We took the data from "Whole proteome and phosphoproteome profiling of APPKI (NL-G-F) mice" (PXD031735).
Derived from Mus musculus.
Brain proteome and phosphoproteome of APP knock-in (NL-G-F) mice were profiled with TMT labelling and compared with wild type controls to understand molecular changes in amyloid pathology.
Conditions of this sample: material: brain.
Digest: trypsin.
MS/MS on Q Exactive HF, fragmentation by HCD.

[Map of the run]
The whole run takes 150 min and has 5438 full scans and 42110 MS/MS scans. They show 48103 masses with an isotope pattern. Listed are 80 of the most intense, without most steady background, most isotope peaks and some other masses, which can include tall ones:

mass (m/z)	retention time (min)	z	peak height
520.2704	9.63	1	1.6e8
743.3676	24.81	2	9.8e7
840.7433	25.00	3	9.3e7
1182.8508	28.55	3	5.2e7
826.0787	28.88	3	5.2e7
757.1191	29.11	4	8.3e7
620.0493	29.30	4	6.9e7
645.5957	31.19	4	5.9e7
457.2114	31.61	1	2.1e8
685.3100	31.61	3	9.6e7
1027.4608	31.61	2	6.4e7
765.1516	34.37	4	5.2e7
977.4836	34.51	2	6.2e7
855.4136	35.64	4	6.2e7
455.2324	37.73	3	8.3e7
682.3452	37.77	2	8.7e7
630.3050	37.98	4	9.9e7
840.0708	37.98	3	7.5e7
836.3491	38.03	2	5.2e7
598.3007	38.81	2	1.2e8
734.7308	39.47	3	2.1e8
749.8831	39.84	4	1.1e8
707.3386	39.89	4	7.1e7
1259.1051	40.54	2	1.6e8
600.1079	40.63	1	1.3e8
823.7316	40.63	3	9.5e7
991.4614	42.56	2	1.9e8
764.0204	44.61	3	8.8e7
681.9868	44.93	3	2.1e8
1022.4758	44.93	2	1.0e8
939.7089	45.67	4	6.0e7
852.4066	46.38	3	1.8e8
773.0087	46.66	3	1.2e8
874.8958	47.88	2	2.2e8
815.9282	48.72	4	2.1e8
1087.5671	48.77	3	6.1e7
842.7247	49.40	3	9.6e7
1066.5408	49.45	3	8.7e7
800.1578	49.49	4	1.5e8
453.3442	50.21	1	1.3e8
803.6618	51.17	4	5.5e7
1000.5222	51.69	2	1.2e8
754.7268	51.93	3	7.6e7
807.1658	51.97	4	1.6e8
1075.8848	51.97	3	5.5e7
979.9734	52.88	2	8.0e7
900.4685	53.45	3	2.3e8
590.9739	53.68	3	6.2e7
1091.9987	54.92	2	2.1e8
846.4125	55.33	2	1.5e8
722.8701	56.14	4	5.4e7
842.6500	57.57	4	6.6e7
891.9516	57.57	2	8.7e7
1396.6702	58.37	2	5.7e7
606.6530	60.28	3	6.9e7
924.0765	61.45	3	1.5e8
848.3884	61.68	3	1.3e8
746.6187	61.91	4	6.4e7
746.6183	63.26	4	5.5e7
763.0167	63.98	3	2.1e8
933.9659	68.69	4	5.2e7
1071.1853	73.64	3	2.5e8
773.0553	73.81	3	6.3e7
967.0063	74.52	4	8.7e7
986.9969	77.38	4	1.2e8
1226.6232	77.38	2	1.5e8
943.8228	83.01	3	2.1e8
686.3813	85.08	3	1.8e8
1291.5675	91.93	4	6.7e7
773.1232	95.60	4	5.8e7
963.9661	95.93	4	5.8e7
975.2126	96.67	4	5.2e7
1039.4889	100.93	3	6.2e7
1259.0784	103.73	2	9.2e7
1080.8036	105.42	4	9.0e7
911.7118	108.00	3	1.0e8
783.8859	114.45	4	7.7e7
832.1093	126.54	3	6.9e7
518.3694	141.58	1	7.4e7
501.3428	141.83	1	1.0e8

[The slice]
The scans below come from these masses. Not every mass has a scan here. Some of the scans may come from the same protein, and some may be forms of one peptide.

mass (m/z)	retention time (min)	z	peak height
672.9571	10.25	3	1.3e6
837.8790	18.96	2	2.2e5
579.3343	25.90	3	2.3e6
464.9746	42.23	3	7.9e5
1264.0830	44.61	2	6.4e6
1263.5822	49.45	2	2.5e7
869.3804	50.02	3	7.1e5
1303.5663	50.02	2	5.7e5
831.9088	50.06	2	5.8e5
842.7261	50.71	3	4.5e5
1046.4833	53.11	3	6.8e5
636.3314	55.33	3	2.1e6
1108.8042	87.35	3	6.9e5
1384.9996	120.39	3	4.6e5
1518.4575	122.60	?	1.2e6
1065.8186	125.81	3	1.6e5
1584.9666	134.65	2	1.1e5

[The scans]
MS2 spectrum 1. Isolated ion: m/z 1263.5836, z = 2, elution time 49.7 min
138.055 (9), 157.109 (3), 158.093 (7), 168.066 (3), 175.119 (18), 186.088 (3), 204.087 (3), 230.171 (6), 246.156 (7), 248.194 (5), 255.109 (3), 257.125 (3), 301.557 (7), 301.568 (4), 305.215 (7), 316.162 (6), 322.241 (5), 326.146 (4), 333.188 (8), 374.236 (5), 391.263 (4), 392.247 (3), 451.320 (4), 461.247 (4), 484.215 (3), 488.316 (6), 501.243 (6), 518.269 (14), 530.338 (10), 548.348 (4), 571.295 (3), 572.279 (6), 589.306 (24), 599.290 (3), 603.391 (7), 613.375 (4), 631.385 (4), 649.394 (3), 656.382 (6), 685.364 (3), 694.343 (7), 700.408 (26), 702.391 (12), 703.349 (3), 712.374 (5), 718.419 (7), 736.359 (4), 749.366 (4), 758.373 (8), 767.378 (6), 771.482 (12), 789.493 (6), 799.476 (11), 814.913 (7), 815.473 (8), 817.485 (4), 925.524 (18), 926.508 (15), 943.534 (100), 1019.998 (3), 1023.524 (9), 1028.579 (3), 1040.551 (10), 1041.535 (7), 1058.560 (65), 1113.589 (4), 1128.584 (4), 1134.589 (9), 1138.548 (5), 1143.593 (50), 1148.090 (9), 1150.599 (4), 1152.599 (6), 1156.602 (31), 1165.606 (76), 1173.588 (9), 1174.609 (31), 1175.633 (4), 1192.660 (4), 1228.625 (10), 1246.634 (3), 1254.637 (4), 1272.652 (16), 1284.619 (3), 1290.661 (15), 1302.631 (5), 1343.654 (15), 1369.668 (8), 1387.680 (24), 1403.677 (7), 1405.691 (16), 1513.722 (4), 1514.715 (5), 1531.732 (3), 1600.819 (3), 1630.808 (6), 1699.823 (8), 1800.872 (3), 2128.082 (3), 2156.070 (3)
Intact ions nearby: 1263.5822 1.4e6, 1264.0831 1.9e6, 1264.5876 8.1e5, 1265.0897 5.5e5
Peaks accounted for:
mz,ion
175.119,y1 +R
246.156,y2 +A
333.188,y3 +S
461.247,y4 +Q
518.269,y5 +G
589.306,y6 +A
702.391,y7 +I
815.473,y8 +L
943.534,y9 +Q
1058.560,y10 +D
1173.588,y11 +D
1302.631,y12 +E
1403.677,y13 +T
1531.732,y14 +Q
1630.808,y15 +V
392.247,b1 +[TMTpro]-S
548.348,b2 +R
157.109,y1-H2O
158.093,y1-NH3
316.162,y3-NH3
501.243,y5-NH3
571.295,y6-H2O
572.279,y6-NH3
685.364,y7-NH3
925.524,y9-H2O
926.508,y9-NH3
1040.551,y10-H2O
1041.535,y10-NH3
1284.619,y12-H2O
1513.722,y14-H2O
1514.715,y14-NH3
1699.823,y16-H3PO4
530.338,b2-H2O
631.385,b3-H3PO4
186.088,int(GQ)
257.125,int(AGQ)
305.215,tag ion
ID: [TMTpro]-SRT[Phospho]S[Phospho]VQTEDDQLIAGQSAR (0.50); alternatively [TMTpro]-S[Phospho]RTS[Phospho]VQTEDDQLIAGQSAR (0.35); alternatively [TMTpro]-SRTS[Phospho]VQT[Phospho]EDDQLIAGQSAR (0.05)

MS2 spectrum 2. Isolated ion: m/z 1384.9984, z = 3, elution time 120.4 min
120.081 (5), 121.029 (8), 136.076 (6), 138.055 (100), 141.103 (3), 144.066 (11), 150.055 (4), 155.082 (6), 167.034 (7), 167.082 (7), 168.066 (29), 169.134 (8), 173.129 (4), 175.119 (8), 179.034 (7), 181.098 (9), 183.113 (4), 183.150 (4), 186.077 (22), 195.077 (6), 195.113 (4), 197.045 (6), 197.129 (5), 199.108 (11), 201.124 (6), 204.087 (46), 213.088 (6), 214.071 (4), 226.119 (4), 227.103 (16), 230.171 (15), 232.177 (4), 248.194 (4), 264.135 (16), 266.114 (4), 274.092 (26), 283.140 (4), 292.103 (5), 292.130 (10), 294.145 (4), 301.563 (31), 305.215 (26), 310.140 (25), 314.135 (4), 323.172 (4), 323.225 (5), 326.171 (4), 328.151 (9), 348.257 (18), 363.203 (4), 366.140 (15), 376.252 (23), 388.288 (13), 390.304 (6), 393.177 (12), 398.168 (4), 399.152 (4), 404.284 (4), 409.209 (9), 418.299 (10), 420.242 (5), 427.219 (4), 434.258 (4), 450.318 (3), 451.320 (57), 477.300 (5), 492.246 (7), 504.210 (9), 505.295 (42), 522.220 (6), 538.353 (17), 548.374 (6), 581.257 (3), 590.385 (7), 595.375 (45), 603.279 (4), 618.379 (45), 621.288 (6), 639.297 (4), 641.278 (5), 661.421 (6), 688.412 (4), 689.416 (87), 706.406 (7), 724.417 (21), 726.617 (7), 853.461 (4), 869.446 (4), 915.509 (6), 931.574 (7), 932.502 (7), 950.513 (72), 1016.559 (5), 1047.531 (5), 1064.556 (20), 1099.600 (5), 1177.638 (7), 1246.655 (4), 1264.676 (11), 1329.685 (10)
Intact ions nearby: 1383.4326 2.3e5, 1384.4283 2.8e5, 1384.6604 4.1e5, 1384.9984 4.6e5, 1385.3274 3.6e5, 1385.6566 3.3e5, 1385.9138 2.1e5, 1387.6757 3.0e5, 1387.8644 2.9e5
Peaks accounted for:
mz,ion
451.320,y1 +K[TMTpro]
538.353,y2 +S
595.375,y3 +G
724.417,y4 +E
853.461,y5 +E
950.513,y6 +P
1064.556,y7 +N
1177.638,y8 +L
1264.676,y9 +S
376.252,b1 +[TMTpro]-A
505.295,b2 +E
618.379,b3 +L
689.416,b4 +A
915.509,b6 +PE
1016.559,b7 +T
1246.655,b9 +TE
706.406,y4-H2O
932.502,y6-H2O
1047.531,y7-NH3
1099.600,b8-H2O
1329.685,b10-H3PO4
348.257,a1
477.300,a2
590.385,a3
661.421,a4
169.134,int(PV-CO)
173.129,int(TV-CO)
183.113,int(TV-H2O)
197.129,int(PV)
199.108,int(PE-CO)
201.124,int(TV)
227.103,int(PE)
310.140,int(PET-H2O)
326.171,int(PVE)
328.151,int(PET)
427.219,int(PETV)
305.215,tag ion
ID: [TMTpro]-AELAPETTET[Phospho]PVET[Phospho]PETVQATDLSLNPEEGSK[TMTpro] via the M+1 peak (0.55); alternatively [TMTpro]-AELAPETTET[Phospho]PVETPETVQAT[Phospho]DLSLNPEEGSK[TMTpro] via the M+1 peak (0.15); alternatively [TMTpro]-AELAPETTET[Phospho]PVETPET[Phospho]VQATDLSLNPEEGSK[TMTpro] via the M+1 peak (0.10)

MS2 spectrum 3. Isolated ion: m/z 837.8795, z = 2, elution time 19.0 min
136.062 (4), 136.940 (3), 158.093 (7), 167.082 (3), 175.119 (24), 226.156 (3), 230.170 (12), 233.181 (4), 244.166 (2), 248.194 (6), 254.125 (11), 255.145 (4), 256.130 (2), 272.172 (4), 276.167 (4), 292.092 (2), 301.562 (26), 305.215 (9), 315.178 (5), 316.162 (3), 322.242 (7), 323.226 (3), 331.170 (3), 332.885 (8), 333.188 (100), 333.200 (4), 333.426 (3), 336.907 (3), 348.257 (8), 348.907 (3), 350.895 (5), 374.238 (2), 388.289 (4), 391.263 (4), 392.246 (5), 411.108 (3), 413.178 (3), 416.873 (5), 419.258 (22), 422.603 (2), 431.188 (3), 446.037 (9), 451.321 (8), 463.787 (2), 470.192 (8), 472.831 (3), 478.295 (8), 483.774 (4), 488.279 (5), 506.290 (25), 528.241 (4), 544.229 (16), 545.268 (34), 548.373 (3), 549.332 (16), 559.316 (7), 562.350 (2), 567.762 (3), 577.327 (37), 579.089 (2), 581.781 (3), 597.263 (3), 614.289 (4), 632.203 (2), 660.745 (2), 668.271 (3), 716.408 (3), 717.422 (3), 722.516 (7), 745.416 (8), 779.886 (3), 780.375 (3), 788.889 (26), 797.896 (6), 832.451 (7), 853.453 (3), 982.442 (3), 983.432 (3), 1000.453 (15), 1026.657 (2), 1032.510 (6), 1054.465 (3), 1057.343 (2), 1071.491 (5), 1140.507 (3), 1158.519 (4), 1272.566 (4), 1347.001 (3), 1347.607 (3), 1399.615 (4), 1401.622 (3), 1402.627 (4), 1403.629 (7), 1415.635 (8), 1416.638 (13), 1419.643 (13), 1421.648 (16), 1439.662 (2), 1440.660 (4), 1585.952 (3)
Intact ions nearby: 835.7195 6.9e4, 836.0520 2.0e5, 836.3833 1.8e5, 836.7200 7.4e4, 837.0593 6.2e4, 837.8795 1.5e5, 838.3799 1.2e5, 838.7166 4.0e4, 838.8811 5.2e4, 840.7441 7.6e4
Peaks accounted for:
mz,ion
175.119,y1 +R
276.167,y2 +T
333.188,y3 +G
545.268,y5 +PD
419.258,b1 +[TMTpro]-N
506.290,b2 +S
577.327,b3 +A
745.416,b5 +PA
832.451,b6 +S
158.093,y1-NH3
315.178,y3-H2O
316.162,y3-NH3
431.188,y4-NH3
528.241,y5-NH3
614.289,y6-H3PO4
1000.453,y10-H3PO4
1071.491,y11-H3PO4
1158.519,y12-H3PO4
488.279,b2-H2O
559.316,b3-H2O
1032.510,b8-H3PO4
391.263,a1
478.295,a2
549.332,a3
717.422,a5
788.889,precursor-H3PO4++
256.130,int(SAP)
305.215,tag ion
ID: [TMTpro]-NSAPASMS[Phospho]PDGTR (0.99)

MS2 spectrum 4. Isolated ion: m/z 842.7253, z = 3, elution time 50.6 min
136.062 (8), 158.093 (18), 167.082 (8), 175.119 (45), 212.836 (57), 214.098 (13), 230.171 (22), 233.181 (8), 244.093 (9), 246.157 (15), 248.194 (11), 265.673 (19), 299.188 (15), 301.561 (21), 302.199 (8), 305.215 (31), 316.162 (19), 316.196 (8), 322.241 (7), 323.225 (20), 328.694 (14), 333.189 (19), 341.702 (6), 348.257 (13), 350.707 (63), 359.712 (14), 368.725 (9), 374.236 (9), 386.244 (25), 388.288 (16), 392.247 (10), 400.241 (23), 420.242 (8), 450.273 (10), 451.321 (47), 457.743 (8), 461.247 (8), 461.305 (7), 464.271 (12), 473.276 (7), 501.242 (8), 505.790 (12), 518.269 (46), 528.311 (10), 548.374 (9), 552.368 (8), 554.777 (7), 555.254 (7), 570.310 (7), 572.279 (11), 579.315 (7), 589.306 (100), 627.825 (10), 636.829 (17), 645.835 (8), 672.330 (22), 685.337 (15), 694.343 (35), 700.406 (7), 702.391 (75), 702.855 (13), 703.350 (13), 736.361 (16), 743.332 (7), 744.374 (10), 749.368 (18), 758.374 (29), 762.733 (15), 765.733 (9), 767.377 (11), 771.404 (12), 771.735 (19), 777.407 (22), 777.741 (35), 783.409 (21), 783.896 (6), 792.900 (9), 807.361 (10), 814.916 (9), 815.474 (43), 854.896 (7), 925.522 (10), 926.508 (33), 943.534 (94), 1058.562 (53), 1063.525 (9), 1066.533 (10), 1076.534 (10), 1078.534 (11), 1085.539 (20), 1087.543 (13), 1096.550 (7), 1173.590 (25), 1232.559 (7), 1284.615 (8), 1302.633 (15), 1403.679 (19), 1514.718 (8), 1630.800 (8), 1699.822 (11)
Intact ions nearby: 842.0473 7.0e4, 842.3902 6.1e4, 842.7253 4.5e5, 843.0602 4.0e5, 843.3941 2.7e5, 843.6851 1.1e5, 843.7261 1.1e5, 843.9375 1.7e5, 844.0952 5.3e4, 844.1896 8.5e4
Peaks accounted for:
mz,ion
175.119,y1 +R
246.157,y2 +A
333.189,y3 +S
461.247,y4 +Q
518.269,y5 +G
589.306,y6 +A
702.391,y7 +I
815.474,y8 +L
943.534,y9 +Q
1058.562,y10 +D
1173.590,y11 +D
1302.633,y12 +E
158.093,y1-NH3
316.162,y3-NH3
501.242,y5-NH3
572.279,y6-NH3
925.522,y9-H2O
926.508,y9-NH3
1284.615,y12-H2O
1699.822,y16-H3PO4
265.673,b2-H3PO4++
316.196,b3-H3PO4++
359.712,b4-H3PO4++
473.276,b6-H3PO4++
743.332,b10-H3PO4++
807.361,b11-H3PO4++
305.215,tag ion
ID: [TMTpro]-S[Phospho]RTSVQT[Phospho]EDDQLIAGQSAR (0.65); alternatively [TMTpro]-S[Phospho]RTS[Phospho]VQTEDDQLIAGQSAR (0.15); alternatively [TMTpro]-SRT[Phospho]SVQT[Phospho]EDDQLIAGQSAR (0.10)

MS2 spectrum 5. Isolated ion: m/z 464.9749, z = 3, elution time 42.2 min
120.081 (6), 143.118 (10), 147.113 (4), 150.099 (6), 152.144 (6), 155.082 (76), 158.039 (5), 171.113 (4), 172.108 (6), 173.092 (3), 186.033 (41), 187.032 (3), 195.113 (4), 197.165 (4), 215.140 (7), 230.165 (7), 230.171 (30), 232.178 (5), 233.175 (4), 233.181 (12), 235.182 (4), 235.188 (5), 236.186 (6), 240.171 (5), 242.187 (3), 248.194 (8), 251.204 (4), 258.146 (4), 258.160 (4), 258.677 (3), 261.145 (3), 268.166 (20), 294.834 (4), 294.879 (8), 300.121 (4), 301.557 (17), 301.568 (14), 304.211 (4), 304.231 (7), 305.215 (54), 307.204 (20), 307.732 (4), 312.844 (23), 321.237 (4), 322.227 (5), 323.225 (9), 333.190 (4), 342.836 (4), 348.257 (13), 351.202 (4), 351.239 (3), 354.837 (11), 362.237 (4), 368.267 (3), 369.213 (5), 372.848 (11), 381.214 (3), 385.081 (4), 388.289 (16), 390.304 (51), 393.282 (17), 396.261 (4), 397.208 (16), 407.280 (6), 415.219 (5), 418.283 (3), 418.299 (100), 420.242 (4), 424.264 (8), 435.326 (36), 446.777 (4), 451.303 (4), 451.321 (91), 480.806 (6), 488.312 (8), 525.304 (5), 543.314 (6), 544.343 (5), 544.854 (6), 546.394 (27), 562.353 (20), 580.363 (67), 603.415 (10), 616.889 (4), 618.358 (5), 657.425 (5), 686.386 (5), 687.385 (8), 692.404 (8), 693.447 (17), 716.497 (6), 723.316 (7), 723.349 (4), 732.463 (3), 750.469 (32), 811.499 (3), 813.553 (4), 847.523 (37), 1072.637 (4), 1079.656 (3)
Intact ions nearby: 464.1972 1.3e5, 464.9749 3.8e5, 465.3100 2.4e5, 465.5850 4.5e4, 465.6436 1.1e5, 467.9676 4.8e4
Peaks accounted for:
mz,ion
451.321,y1 +K[TMTpro]
580.363,y2 +E
693.447,y3 +L
750.469,y4 +G
847.523,y5 +P
424.264,y5++
546.394,b2 +LK[TMTpro]
322.227,b3++ +P
813.553,b5 +GL
407.280,b5++
562.353,y2-H2O
732.463,y4-H2O
268.166,int(PGL)
397.208,int(PGLE)
305.215,tag ion
ID: LK[TMTpro]PGLEK[TMTpro] (0.98)

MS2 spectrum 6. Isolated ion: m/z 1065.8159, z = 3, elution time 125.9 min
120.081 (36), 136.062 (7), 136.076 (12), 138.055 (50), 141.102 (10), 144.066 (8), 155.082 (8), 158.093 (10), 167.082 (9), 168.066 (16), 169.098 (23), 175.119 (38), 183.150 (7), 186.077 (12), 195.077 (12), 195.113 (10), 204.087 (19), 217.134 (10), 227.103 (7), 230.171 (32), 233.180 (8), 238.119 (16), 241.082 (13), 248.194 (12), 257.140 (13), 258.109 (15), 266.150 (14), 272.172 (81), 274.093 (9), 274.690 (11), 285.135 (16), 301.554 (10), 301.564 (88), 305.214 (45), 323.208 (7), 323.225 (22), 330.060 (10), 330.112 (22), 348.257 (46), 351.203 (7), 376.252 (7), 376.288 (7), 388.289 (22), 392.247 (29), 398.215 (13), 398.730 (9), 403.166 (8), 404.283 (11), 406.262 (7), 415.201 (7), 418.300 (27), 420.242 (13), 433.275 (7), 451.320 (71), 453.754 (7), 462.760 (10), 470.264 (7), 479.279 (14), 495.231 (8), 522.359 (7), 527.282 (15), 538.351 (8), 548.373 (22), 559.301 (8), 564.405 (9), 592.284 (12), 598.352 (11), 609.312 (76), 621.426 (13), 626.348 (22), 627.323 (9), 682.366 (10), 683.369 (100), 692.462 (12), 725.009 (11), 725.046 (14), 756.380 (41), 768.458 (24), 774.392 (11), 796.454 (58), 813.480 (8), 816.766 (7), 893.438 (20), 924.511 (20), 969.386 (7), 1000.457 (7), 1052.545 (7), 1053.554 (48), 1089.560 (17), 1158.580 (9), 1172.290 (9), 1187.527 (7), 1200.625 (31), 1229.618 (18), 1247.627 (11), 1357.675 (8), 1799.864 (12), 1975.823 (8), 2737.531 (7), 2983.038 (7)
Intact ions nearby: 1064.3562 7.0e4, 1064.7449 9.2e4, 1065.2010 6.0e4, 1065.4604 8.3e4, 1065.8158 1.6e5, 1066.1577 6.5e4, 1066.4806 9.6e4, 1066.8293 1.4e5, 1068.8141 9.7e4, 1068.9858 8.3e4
Peaks accounted for:
mz,ion
175.119,y1 +R
272.172,y2 +P
1187.527,y10
392.247,b1 +[TMTpro]-S
479.279,b2 +S
626.348,b3 +F
683.369,b4 +G
796.454,b5 +I
924.511,b6 +Q
1053.554,b7 +E
1200.625,b8 +F
158.093,y1-NH3
398.215,y4-H3PO4
609.312,y6-H3PO4
756.380,y7-H3PO4
893.438,y8-H3PO4
1089.560,y10-H3PO4
598.352,a3
768.458,a5
403.166,int(C[Carbamidomethyl]IQ[Deamidated])
120.081,imm. F
305.214,tag ion
ID: [TMTpro]-SSFGIQEFPAC[Carbamidomethyl]IQ[Deamidated]AS[Phospho]PVHFPNGS[Phospho]PR (0.60); alternatively [TMTpro]-SSFGIQEFPAC[Carbamidomethyl]IQAS[Phospho]PVHFPNGS[Phospho]PR via the M+1 peak (0.30)

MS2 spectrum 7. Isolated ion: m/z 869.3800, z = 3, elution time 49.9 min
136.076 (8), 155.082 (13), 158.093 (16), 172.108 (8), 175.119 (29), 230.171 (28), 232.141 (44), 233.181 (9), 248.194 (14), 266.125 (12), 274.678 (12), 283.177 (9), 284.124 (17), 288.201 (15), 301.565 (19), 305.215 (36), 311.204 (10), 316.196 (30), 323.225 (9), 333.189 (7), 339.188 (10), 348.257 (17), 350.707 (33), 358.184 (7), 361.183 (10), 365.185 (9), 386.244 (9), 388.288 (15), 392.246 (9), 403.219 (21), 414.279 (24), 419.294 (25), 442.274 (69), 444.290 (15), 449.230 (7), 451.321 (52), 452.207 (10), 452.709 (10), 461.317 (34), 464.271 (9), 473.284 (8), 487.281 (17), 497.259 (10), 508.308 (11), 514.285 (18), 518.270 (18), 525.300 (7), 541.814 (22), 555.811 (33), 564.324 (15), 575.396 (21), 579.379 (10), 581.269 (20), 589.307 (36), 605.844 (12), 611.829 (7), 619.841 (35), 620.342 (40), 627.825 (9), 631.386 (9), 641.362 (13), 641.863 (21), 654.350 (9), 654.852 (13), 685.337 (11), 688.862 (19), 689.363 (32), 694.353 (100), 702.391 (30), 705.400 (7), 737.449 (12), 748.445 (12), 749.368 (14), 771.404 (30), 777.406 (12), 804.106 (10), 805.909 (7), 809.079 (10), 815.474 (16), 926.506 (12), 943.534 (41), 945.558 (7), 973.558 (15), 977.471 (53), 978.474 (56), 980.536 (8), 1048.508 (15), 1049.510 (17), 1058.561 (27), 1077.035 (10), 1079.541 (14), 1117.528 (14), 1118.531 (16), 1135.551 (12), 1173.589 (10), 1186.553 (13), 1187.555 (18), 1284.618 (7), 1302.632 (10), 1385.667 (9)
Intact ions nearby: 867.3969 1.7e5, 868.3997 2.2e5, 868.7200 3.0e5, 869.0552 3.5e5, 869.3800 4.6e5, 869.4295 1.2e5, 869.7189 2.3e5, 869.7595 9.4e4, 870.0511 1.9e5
Peaks accounted for:
mz,ion
175.119,y1 +R
333.189,y3 +SA
518.270,y5 +GQ
589.307,y6 +A
702.391,y7 +I
815.474,y8 +L
943.534,y9 +Q
1058.561,y10 +D
1173.589,y11 +D
1302.632,y12 +E
392.246,b1 +[TMTpro]-S
274.678,b2++ +R
365.185,b3++ +T[Phospho]
158.093,y1-NH3
926.506,y9-NH3
1284.618,y12-H2O
1385.667,y13-H3PO4
631.386,b3-H3PO4
316.196,b3-H3PO4++
449.230,b5-H3PO4++
305.215,tag ion
ID: [TMTpro]-SRT[Phospho]S[Phospho]VQT[Phospho]EDDQLIAGQSAR (0.95)

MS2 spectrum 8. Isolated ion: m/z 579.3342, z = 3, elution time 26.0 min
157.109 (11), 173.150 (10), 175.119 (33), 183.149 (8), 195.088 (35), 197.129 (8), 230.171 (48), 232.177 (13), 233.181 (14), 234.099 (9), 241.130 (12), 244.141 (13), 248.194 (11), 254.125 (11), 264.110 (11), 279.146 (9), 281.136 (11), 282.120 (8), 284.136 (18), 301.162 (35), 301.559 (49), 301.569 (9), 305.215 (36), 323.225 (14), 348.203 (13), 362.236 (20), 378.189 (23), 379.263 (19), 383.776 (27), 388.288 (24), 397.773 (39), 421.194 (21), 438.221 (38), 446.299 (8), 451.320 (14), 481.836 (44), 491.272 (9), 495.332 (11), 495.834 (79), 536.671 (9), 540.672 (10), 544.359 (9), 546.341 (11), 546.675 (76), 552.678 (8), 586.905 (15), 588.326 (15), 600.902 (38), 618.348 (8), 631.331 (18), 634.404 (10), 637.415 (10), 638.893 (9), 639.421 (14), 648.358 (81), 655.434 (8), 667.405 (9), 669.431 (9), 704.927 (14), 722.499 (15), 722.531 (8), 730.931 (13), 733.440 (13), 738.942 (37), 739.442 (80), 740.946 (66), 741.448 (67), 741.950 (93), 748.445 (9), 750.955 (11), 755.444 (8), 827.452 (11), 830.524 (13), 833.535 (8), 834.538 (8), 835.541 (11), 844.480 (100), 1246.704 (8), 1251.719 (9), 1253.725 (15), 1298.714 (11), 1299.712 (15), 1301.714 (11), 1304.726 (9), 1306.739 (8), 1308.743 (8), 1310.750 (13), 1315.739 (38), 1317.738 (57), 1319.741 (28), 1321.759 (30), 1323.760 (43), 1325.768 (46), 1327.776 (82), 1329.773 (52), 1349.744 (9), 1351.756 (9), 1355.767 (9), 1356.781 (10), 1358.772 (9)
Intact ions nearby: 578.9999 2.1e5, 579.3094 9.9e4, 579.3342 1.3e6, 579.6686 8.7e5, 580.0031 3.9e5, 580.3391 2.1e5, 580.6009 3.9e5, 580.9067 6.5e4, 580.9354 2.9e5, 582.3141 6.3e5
Peaks accounted for:
mz,ion
175.119,y1 +R
362.236,b1 +[TMTpro]-G
397.773,b2++ +K[TMTpro]
446.299,b3++ +P
495.834,b4++ +V
544.359,b5++ +P
600.902,b6++ +I
669.431,b7++ +H
157.109,y1-H2O
244.141,y2-H3PO4
301.162,y3-H3PO4
438.221,y4-H3PO4
648.358,y6-H3PO4
844.480,y8-H3PO4
638.893,y9-H3PO4++
546.675,precursor-H3PO4+++
348.203,int(PIH)
305.215,tag ion
ID: [TMTpro]-GK[TMTpro]PVPIHGS[Phospho]R (0.99)

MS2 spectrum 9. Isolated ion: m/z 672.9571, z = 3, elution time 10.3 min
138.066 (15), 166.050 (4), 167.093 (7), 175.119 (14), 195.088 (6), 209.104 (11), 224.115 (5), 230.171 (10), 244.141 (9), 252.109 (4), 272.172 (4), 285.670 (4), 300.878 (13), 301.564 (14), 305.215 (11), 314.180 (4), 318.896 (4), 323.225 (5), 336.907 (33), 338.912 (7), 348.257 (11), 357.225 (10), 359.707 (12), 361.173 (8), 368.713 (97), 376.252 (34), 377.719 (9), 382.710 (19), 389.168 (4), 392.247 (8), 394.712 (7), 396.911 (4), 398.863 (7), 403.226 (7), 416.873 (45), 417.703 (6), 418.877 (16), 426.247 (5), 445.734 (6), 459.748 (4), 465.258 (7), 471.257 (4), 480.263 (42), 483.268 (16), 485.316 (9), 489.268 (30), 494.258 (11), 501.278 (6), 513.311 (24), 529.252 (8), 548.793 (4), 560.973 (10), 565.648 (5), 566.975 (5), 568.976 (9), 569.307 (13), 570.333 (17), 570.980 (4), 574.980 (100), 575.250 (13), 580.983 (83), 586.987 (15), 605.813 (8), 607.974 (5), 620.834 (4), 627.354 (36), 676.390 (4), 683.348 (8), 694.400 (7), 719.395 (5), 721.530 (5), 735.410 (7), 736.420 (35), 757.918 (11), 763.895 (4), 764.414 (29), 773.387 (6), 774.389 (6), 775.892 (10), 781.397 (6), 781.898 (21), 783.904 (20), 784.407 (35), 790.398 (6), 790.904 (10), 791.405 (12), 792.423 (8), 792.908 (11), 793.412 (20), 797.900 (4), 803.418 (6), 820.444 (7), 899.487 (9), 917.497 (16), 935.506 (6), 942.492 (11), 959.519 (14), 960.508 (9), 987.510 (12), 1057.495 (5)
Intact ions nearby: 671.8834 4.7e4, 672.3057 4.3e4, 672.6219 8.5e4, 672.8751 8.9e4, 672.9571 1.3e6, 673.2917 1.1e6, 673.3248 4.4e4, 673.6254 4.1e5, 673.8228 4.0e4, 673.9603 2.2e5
Peaks accounted for:
mz,ion
175.119,y1 +R
376.252,b1 +[TMTpro]-A
513.311,b2 +H
570.333,b3 +G
285.670,b3++
627.354,b4 +G
314.180,b4++
764.414,b5 +H
382.710,b5++
459.748,b7++ +PG
244.141,y2-H3PO4
357.225,y3-H3PO4
417.703,y7-H3PO4++
987.510,b8-H3PO4
494.258,b8-H3PO4++
620.834,b10-H3PO4++
348.257,a1
485.316,a2
736.420,a5
305.215,tag ion
ID: [TMTpro]-AHGGHPGS[Phospho]PRGS[Phospho]LS[Phospho]R (0.99)

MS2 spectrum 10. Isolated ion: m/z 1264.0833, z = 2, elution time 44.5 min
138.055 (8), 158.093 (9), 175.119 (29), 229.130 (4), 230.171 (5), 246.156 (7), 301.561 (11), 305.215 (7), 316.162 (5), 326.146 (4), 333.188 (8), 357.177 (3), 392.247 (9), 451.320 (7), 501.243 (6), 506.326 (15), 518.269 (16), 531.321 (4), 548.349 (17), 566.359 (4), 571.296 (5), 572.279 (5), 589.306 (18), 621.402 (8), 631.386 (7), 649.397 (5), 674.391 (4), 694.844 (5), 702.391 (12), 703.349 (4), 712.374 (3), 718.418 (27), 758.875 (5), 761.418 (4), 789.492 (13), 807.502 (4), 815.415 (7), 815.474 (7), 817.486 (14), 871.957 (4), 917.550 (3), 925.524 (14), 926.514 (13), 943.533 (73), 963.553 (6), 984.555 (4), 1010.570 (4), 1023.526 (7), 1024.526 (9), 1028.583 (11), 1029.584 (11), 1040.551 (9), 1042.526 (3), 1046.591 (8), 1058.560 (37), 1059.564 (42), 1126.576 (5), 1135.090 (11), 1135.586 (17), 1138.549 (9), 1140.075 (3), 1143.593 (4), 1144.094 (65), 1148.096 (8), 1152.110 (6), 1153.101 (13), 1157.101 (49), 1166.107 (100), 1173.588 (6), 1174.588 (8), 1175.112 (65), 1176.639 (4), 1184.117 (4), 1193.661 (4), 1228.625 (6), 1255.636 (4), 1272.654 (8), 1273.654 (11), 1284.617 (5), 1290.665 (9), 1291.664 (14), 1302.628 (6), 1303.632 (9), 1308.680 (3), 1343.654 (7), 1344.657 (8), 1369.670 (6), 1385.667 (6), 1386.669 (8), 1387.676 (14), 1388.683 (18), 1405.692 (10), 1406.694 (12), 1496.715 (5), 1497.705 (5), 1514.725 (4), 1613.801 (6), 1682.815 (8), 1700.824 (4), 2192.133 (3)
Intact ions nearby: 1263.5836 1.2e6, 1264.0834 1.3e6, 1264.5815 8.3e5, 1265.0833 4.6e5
Peaks accounted for:
mz,ion
175.119,y1 +R
246.156,y2 +A
333.188,y3 +S
518.269,y5 +GQ
589.306,y6 +A
702.391,y7 +I
815.474,y8 +L
943.533,y9 +Q
1058.560,y10 +D
1173.588,y11 +D
1302.628,y12 +E
392.247,b1 +[TMTpro]-S
548.349,b2 +R
649.397,b3 +T
158.093,y1-NH3
229.130,y2-NH3
316.162,y3-NH3
501.243,y5-NH3
571.296,y6-H2O
572.279,y6-NH3
925.524,y9-H2O
926.514,y9-NH3
1040.551,y10-H2O
1284.617,y12-H2O
1385.667,y13-H3PO4
531.321,b2-NH3
631.386,b3-H2O
718.418,b4-H3PO4
817.486,b5-H3PO4
621.402,a3
357.177,int(DQL)
305.215,tag ion
1059.564,y10 iso1
1174.588,y11 iso1
1303.632,y12 iso1
1386.669,y13-H3PO4 iso1
ID: [TMTpro]-SRTS[Phospho]VQT[Phospho]EDDQLIAGQSAR via the M+1 peak (0.85); alternatively [TMTpro]-SRT[Phospho]SVQT[Phospho]EDDQLIAGQSAR via the M+1 peak (0.10)

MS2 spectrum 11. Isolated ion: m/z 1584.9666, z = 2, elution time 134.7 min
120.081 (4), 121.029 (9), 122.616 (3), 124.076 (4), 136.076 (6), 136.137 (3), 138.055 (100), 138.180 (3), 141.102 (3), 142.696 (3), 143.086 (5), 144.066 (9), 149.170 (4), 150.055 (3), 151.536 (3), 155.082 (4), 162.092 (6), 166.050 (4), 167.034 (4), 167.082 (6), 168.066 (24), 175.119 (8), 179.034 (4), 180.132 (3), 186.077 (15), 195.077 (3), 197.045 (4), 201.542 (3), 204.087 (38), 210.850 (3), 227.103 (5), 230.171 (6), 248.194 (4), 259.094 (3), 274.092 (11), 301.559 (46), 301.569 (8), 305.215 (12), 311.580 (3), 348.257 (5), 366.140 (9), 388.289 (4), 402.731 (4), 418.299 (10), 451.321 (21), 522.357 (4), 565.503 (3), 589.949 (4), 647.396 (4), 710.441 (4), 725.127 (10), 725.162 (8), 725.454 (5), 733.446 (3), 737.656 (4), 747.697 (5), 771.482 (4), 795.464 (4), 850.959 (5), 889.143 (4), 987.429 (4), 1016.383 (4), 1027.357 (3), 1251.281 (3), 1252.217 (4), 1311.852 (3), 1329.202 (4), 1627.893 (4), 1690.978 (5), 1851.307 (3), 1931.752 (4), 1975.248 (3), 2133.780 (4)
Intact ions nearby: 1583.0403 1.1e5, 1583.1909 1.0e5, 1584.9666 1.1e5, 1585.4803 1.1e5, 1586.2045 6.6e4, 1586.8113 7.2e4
Peaks accounted for: no assignments
ID: unidentified

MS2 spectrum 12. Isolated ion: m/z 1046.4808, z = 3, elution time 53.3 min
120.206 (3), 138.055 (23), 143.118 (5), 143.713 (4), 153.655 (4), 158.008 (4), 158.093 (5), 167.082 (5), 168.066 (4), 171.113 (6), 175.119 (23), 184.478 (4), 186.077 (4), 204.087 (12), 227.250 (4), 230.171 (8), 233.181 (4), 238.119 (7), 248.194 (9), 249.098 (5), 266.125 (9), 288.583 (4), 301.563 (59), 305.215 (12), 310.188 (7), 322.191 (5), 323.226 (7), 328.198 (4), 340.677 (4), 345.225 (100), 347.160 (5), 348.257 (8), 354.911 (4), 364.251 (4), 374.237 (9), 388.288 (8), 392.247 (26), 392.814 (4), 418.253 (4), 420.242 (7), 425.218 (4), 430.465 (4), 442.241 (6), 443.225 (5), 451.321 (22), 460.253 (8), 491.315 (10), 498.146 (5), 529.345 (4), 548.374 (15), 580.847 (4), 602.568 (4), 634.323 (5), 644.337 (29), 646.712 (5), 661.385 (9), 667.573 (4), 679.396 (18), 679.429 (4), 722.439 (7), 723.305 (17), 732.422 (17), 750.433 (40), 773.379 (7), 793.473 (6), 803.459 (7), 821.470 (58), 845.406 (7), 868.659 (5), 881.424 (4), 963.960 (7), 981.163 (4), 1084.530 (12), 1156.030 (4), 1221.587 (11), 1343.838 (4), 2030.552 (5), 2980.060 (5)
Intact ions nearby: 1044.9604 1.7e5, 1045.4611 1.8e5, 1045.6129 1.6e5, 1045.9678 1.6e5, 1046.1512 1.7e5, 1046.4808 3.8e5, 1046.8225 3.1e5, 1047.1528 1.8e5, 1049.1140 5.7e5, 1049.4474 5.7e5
Peaks accounted for:
mz,ion
175.119,y1 +R
345.225,y3 +GI
460.253,y4 +N[Deamidated]
392.247,b1 +[TMTpro]-S
491.315,b2 +V
679.396,b4 +TS
750.433,b5 +A
821.470,b6 +A
845.406,b14++
158.093,y1-NH3
328.198,y3-NH3
442.241,y4-H2O
443.225,y4-NH3
1084.530,y10-H3PO4
1221.587,y11-H3PO4
661.385,b4-H2O
732.422,b5-H2O
803.459,b6-H2O
364.251,a1
722.439,a5
793.473,a6
143.118,int(GI-CO)
171.113,int(GI)
266.125,int(HQ)
305.215,tag ion
ID: [TMTpro]-SVTSAAPPS[Phospho]PATTHQHSLEEPS[Phospho]N[Deamidated]GIR via the M+1 peak (0.90)

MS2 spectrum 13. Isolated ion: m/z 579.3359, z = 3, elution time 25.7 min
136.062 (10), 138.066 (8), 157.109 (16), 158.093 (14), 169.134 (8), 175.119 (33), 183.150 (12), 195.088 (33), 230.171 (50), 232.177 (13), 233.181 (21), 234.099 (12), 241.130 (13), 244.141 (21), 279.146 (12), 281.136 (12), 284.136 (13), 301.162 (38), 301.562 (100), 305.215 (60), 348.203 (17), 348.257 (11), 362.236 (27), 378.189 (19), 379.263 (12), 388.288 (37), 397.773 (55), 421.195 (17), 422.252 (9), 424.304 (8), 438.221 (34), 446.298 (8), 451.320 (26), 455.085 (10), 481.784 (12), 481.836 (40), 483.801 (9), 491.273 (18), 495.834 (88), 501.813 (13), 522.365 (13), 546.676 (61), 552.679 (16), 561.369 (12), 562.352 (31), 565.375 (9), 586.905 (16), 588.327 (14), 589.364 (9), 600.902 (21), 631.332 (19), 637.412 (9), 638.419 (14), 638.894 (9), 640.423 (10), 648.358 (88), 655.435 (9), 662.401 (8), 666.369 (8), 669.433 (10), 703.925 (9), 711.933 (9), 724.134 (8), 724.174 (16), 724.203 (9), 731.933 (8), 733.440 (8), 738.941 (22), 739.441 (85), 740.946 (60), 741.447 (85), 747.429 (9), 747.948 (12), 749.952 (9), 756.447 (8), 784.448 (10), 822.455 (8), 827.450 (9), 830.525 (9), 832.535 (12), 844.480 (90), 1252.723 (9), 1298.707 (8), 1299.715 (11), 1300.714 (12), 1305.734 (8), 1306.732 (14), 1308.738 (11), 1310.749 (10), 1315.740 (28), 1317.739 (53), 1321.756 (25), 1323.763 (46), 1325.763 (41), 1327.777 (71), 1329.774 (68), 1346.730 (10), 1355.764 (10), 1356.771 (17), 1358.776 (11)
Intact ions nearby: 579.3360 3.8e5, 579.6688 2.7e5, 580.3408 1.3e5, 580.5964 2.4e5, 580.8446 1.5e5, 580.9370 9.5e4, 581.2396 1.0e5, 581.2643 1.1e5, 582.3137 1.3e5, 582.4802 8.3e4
Same precursor as scan 8 and at about the same time. Recurring here: that scan's b1, b2++, b3++, b4++, b6++, b7++ and y1.
Peaks accounted for:
mz,ion
175.119,y1 +R
362.236,b1 +[TMTpro]-G
397.773,b2++ +K[TMTpro]
446.298,b3++ +P
495.834,b4++ +V
600.902,b6++ +PI
669.433,b7++ +H
157.109,y1-H2O
158.093,y1-NH3
244.141,y2-H3PO4
301.162,y3-H3PO4
438.221,y4-H3PO4
648.358,y6-H3PO4
747.429,y7-H3PO4
844.480,y8-H3PO4
638.894,y9-H3PO4++
546.676,precursor-H3PO4+++
348.203,int(PIH)
305.215,tag ion
ID: [TMTpro]-GK[TMTpro]PVPIHGS[Phospho]R (0.99)

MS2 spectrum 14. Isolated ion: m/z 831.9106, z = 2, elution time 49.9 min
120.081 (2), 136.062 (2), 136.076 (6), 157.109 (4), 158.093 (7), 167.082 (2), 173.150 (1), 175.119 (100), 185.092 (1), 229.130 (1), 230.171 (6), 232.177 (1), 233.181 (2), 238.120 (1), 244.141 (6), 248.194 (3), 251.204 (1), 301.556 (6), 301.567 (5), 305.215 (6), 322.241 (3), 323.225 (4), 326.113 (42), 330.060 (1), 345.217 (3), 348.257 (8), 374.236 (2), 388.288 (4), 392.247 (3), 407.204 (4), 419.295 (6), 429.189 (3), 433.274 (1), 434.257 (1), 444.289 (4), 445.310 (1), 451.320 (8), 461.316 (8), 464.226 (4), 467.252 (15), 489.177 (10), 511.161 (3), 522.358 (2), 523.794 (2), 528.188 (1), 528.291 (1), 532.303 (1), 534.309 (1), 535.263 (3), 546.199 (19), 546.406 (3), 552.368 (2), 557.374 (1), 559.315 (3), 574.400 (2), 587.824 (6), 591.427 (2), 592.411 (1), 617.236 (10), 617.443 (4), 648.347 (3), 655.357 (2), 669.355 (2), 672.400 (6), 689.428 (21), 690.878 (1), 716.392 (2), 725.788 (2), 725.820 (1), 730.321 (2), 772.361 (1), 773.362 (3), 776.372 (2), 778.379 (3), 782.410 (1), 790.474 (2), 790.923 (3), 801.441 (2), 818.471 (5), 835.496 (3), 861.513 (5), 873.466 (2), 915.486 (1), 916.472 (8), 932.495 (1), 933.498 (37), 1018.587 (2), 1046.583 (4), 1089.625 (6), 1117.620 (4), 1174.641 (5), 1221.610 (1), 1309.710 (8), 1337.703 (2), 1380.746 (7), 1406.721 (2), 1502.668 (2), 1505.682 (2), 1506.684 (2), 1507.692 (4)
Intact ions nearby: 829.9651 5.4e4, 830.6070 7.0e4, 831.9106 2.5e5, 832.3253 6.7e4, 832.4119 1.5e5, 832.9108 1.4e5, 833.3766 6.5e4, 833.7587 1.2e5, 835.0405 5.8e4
Peaks accounted for:
mz,ion
175.119,y1 +R
326.113,y2 +C[Trioxidation]
489.177,y3 +Y
546.199,y4 +G
617.236,y5 +A
730.321,y6 +L
461.316,b1 +[TMTpro]-R
574.400,b2 +L
689.428,b3 +D
818.471,b4 +E
933.498,b5 +D
467.252,b5++
1046.583,b6 +L
523.794,b6++
1117.620,b7 +A
559.315,b7++
1174.641,b8 +G
587.824,b8++
1337.703,b9 +Y
669.355,b9++
157.109,y1-H2O
158.093,y1-NH3
528.188,y4-H2O
557.374,b2-NH3
672.400,b3-NH3
801.441,b4-NH3
915.486,b5-H2O
916.472,b5-NH3
546.406,a2
790.474,a4
1018.587,a6
1089.625,a7
1309.710,a9
136.076,imm. Y
305.215,tag ion
ID: [TMTpro]-RLDEDLAGYC[Trioxidation]R (0.90)

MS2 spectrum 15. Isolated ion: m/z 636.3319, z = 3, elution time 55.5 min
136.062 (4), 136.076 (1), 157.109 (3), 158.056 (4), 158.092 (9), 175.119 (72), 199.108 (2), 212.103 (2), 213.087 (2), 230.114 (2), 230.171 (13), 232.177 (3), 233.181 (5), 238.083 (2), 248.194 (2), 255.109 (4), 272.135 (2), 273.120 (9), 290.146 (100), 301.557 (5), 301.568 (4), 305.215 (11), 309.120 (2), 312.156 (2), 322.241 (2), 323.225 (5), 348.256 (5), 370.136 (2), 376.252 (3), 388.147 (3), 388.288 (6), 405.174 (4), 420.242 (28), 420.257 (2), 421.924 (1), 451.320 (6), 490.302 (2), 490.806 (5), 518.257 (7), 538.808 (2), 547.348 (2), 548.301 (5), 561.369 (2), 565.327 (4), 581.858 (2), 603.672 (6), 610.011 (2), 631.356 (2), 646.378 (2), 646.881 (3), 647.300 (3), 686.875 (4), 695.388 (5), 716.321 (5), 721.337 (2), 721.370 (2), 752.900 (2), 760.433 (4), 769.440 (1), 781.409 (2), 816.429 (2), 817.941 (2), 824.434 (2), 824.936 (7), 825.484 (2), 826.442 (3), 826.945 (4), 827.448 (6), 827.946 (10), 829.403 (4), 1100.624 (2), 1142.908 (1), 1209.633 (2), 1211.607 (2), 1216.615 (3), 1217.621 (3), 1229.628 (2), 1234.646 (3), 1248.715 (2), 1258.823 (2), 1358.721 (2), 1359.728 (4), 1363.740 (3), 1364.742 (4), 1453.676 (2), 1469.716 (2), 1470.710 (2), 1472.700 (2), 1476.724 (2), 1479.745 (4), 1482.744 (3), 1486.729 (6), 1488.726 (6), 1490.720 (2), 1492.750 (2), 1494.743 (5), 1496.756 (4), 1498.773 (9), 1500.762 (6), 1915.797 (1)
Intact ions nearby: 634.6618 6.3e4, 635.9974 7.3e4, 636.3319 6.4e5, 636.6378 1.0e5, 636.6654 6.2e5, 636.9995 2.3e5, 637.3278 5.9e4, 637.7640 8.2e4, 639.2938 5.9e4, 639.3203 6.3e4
Peaks accounted for:
mz,ion
175.119,y1 +R
290.146,y2 +D
405.174,y3 +D
518.257,y4 +L
647.300,y5 +E
420.242,b1 +[TMTpro]-D
548.301,b2 +Q
490.806,b3++ +K[TMTpro]
547.348,b4++ +L
157.109,y1-H2O
158.092,y1-NH3
272.135,y2-H2O
273.120,y2-NH3
388.147,y3-NH3
716.321,y6-H3PO4
829.403,y7-H3PO4
631.356,y8-H3PO4++
1470.710,y9-NH3
695.388,y9-H3PO4++
581.858,b5-H3PO4++
646.378,b6-H3PO4++
760.433,b8-H3PO4++
817.941,b9-H3PO4++
603.672,precursor-H3PO4+++
561.369,int(QK[TMTpro])
305.215,tag ion
ID: [TMTpro]-DQK[TMTpro]LS[Phospho]ELDDR (0.99)

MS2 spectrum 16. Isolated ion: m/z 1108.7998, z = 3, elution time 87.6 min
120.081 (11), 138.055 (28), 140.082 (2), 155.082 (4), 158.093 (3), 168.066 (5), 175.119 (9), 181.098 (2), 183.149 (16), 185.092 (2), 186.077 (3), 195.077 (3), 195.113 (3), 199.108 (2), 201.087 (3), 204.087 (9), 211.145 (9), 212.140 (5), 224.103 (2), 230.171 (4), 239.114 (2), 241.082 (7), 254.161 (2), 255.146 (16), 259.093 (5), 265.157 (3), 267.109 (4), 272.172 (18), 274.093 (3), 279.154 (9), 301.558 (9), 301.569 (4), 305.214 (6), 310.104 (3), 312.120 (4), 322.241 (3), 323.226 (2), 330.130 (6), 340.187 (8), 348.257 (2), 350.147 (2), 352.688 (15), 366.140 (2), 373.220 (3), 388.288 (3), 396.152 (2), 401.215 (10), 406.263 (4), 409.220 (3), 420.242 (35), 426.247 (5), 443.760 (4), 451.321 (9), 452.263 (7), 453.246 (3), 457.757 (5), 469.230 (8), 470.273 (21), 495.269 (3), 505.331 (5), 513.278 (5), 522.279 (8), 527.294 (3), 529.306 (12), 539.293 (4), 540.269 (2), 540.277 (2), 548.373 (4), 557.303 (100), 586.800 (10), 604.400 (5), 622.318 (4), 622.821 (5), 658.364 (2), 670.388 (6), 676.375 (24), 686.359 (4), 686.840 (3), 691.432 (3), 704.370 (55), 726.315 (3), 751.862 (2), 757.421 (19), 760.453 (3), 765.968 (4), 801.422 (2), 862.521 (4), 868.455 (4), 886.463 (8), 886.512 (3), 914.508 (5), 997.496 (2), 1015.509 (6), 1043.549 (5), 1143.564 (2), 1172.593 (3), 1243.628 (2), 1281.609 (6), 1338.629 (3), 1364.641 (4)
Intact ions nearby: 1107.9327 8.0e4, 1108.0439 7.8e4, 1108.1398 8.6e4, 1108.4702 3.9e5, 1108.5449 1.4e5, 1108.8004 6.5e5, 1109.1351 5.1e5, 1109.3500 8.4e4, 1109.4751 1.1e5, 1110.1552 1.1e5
Peaks accounted for:
mz,ion
175.119,y1 +R
272.172,y2 +P
373.220,y3 +T
470.273,y4 +P
670.388,y6 +IS
757.421,y7 +S
886.463,y8 +E
1015.509,y9 +E
1143.564,y10 +Q
420.242,b1 +[TMTpro]-D
557.303,b2 +H
279.154,b2++
704.370,b3 +F
352.688,b3++
801.422,b4 +P
401.215,b4++
914.508,b5 +I
457.757,b5++
1043.549,b6 +E
522.279,b6++
1172.593,b7 +E
586.800,b7++
1243.628,b8 +A
622.318,b8++
686.840,b9++ +E
158.093,y1-NH3
254.161,y2-H2O
255.146,y2-NH3
452.263,y4-H2O
453.246,y4-NH3
540.277,y5-NH3
868.455,y8-H2O
997.496,y9-H2O
539.293,b2-H2O
686.359,b3-H2O
513.278,b6-H2O++
529.306,a2
676.375,a3
886.512,a5
181.098,int(PT-H2O)
183.149,int(PI-CO)
185.092,int(SP)
199.108,int(PT)
201.087,int(EA)
211.145,int(PI)
241.082,int(EE-H2O)
259.093,int(EE)
312.120,int(EEA-H2O)
330.130,int(EEA)
340.187,int(PIE)
469.230,int(PIEE)
495.269,int(HFPI)
540.269,int(PIEEA)
120.081,imm. F
305.214,tag ion
622.821,b8++ iso1
ID: [TMTpro]-DHFPIEEAEEEDT[Phospho]S[Phospho]SQEESISPTPR via the M+1 peak (0.35); alternatively [TMTpro]-DHFPIEEAEEEDTS[Phospho]S[Phospho]QEESISPTPR via the M+1 peak (0.35); alternatively [TMTpro]-DHFPIEEAEEEDT[Phospho]SS[Phospho]QEESISPTPR via the M+1 peak (0.30)

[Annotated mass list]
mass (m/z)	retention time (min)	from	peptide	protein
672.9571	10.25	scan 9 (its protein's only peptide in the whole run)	[TMTpro]-AHGGHPGS[Phospho]PRGS[Phospho]LS[Phospho]R	Prrt2 (rests on one peptide)
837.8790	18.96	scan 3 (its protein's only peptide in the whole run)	[TMTpro]-NSAPASMS[Phospho]PDGTR	Dock4 (rests on one peptide)
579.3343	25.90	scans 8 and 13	[TMTpro]-GK[TMTpro]PVPIHGS[Phospho]R	Cnp
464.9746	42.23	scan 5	LK[TMTpro]PGLEK[TMTpro]	Cnp
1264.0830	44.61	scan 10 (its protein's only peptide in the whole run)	[TMTpro]-SRTS[Phospho]VQT[Phospho]EDDQLIAGQSAR via the M+1 peak (site uncertain)	Ctnna1 (or a close relative) (rests on one peptide)
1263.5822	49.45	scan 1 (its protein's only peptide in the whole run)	[TMTpro]-SRT[Phospho]S[Phospho]VQTEDDQLIAGQSAR (site uncertain)	Ctnna1 (or a close relative) (rests on one peptide)
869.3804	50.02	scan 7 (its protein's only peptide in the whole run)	[TMTpro]-SRT[Phospho]S[Phospho]VQT[Phospho]EDDQLIAGQSAR	Ctnna1 (or a close relative) (rests on one peptide)
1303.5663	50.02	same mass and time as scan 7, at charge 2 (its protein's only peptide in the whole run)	[TMTpro]-SRT[Phospho]S[Phospho]VQT[Phospho]EDDQLIAGQSAR	Ctnna1 (or a close relative) (rests on one peptide)
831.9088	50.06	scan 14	[TMTpro]-RLDEDLAGYC[Trioxidation]R	Cnp
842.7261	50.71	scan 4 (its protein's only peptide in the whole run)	[TMTpro]-S[Phospho]RTSVQT[Phospho]EDDQLIAGQSAR (site uncertain)	Ctnna1 (or a close relative) (rests on one peptide)
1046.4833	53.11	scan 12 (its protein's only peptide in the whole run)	[TMTpro]-SVTSAAPPS[Phospho]PATTHQHSLEEPS[Phospho]N[Deamidated]GIR via the M+1 peak	Akap5 (rests on one peptide)
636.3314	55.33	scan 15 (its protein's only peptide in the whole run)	[TMTpro]-DQK[TMTpro]LS[Phospho]ELDDR	Vamp2 (or a close relative) (rests on one peptide)
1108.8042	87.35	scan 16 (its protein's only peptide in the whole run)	[TMTpro]-DHFPIEEAEEEDT[Phospho]S[Phospho]SQEESISPTPR via the M+1 peak (site uncertain)	Tanc1 (rests on one peptide)
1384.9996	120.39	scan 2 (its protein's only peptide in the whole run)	[TMTpro]-AELAPETTET[Phospho]PVET[Phospho]PETVQATDLSLNPEEGSK[TMTpro] via the M+1 peak (site uncertain)	Prrt2 (rests on one peptide)
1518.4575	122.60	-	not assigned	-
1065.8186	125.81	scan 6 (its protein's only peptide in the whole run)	[TMTpro]-SSFGIQEFPAC[Carbamidomethyl]IQ[Deamidated]AS[Phospho]PVHFPNGS[Phospho]PR (uncertain)	Dock4 (rests on one peptide)
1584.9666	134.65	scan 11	not assigned	-

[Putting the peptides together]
- Scans 2 and 9: 2 peptides of Proline-rich transmembrane protein 2 (Prrt2, E9PUL5). These scans cover residues 65-96 and 237-251 of its 346 residues.
- Scans 3 and 6: 2 peptides of Dedicator of cytokinesis protein 4 (Dock4, P59764). These scans cover residues 1594-1618 and 1622-1634 of its 1978 residues.
- Scans 5, 8, 13 and 14: 3 peptides of 2',3'-cyclic-nucleotide 3'-phosphodiesterase (Cnp, P16330). These scans cover residues 102-112, 176-182 and 400-409 of its 420 residues.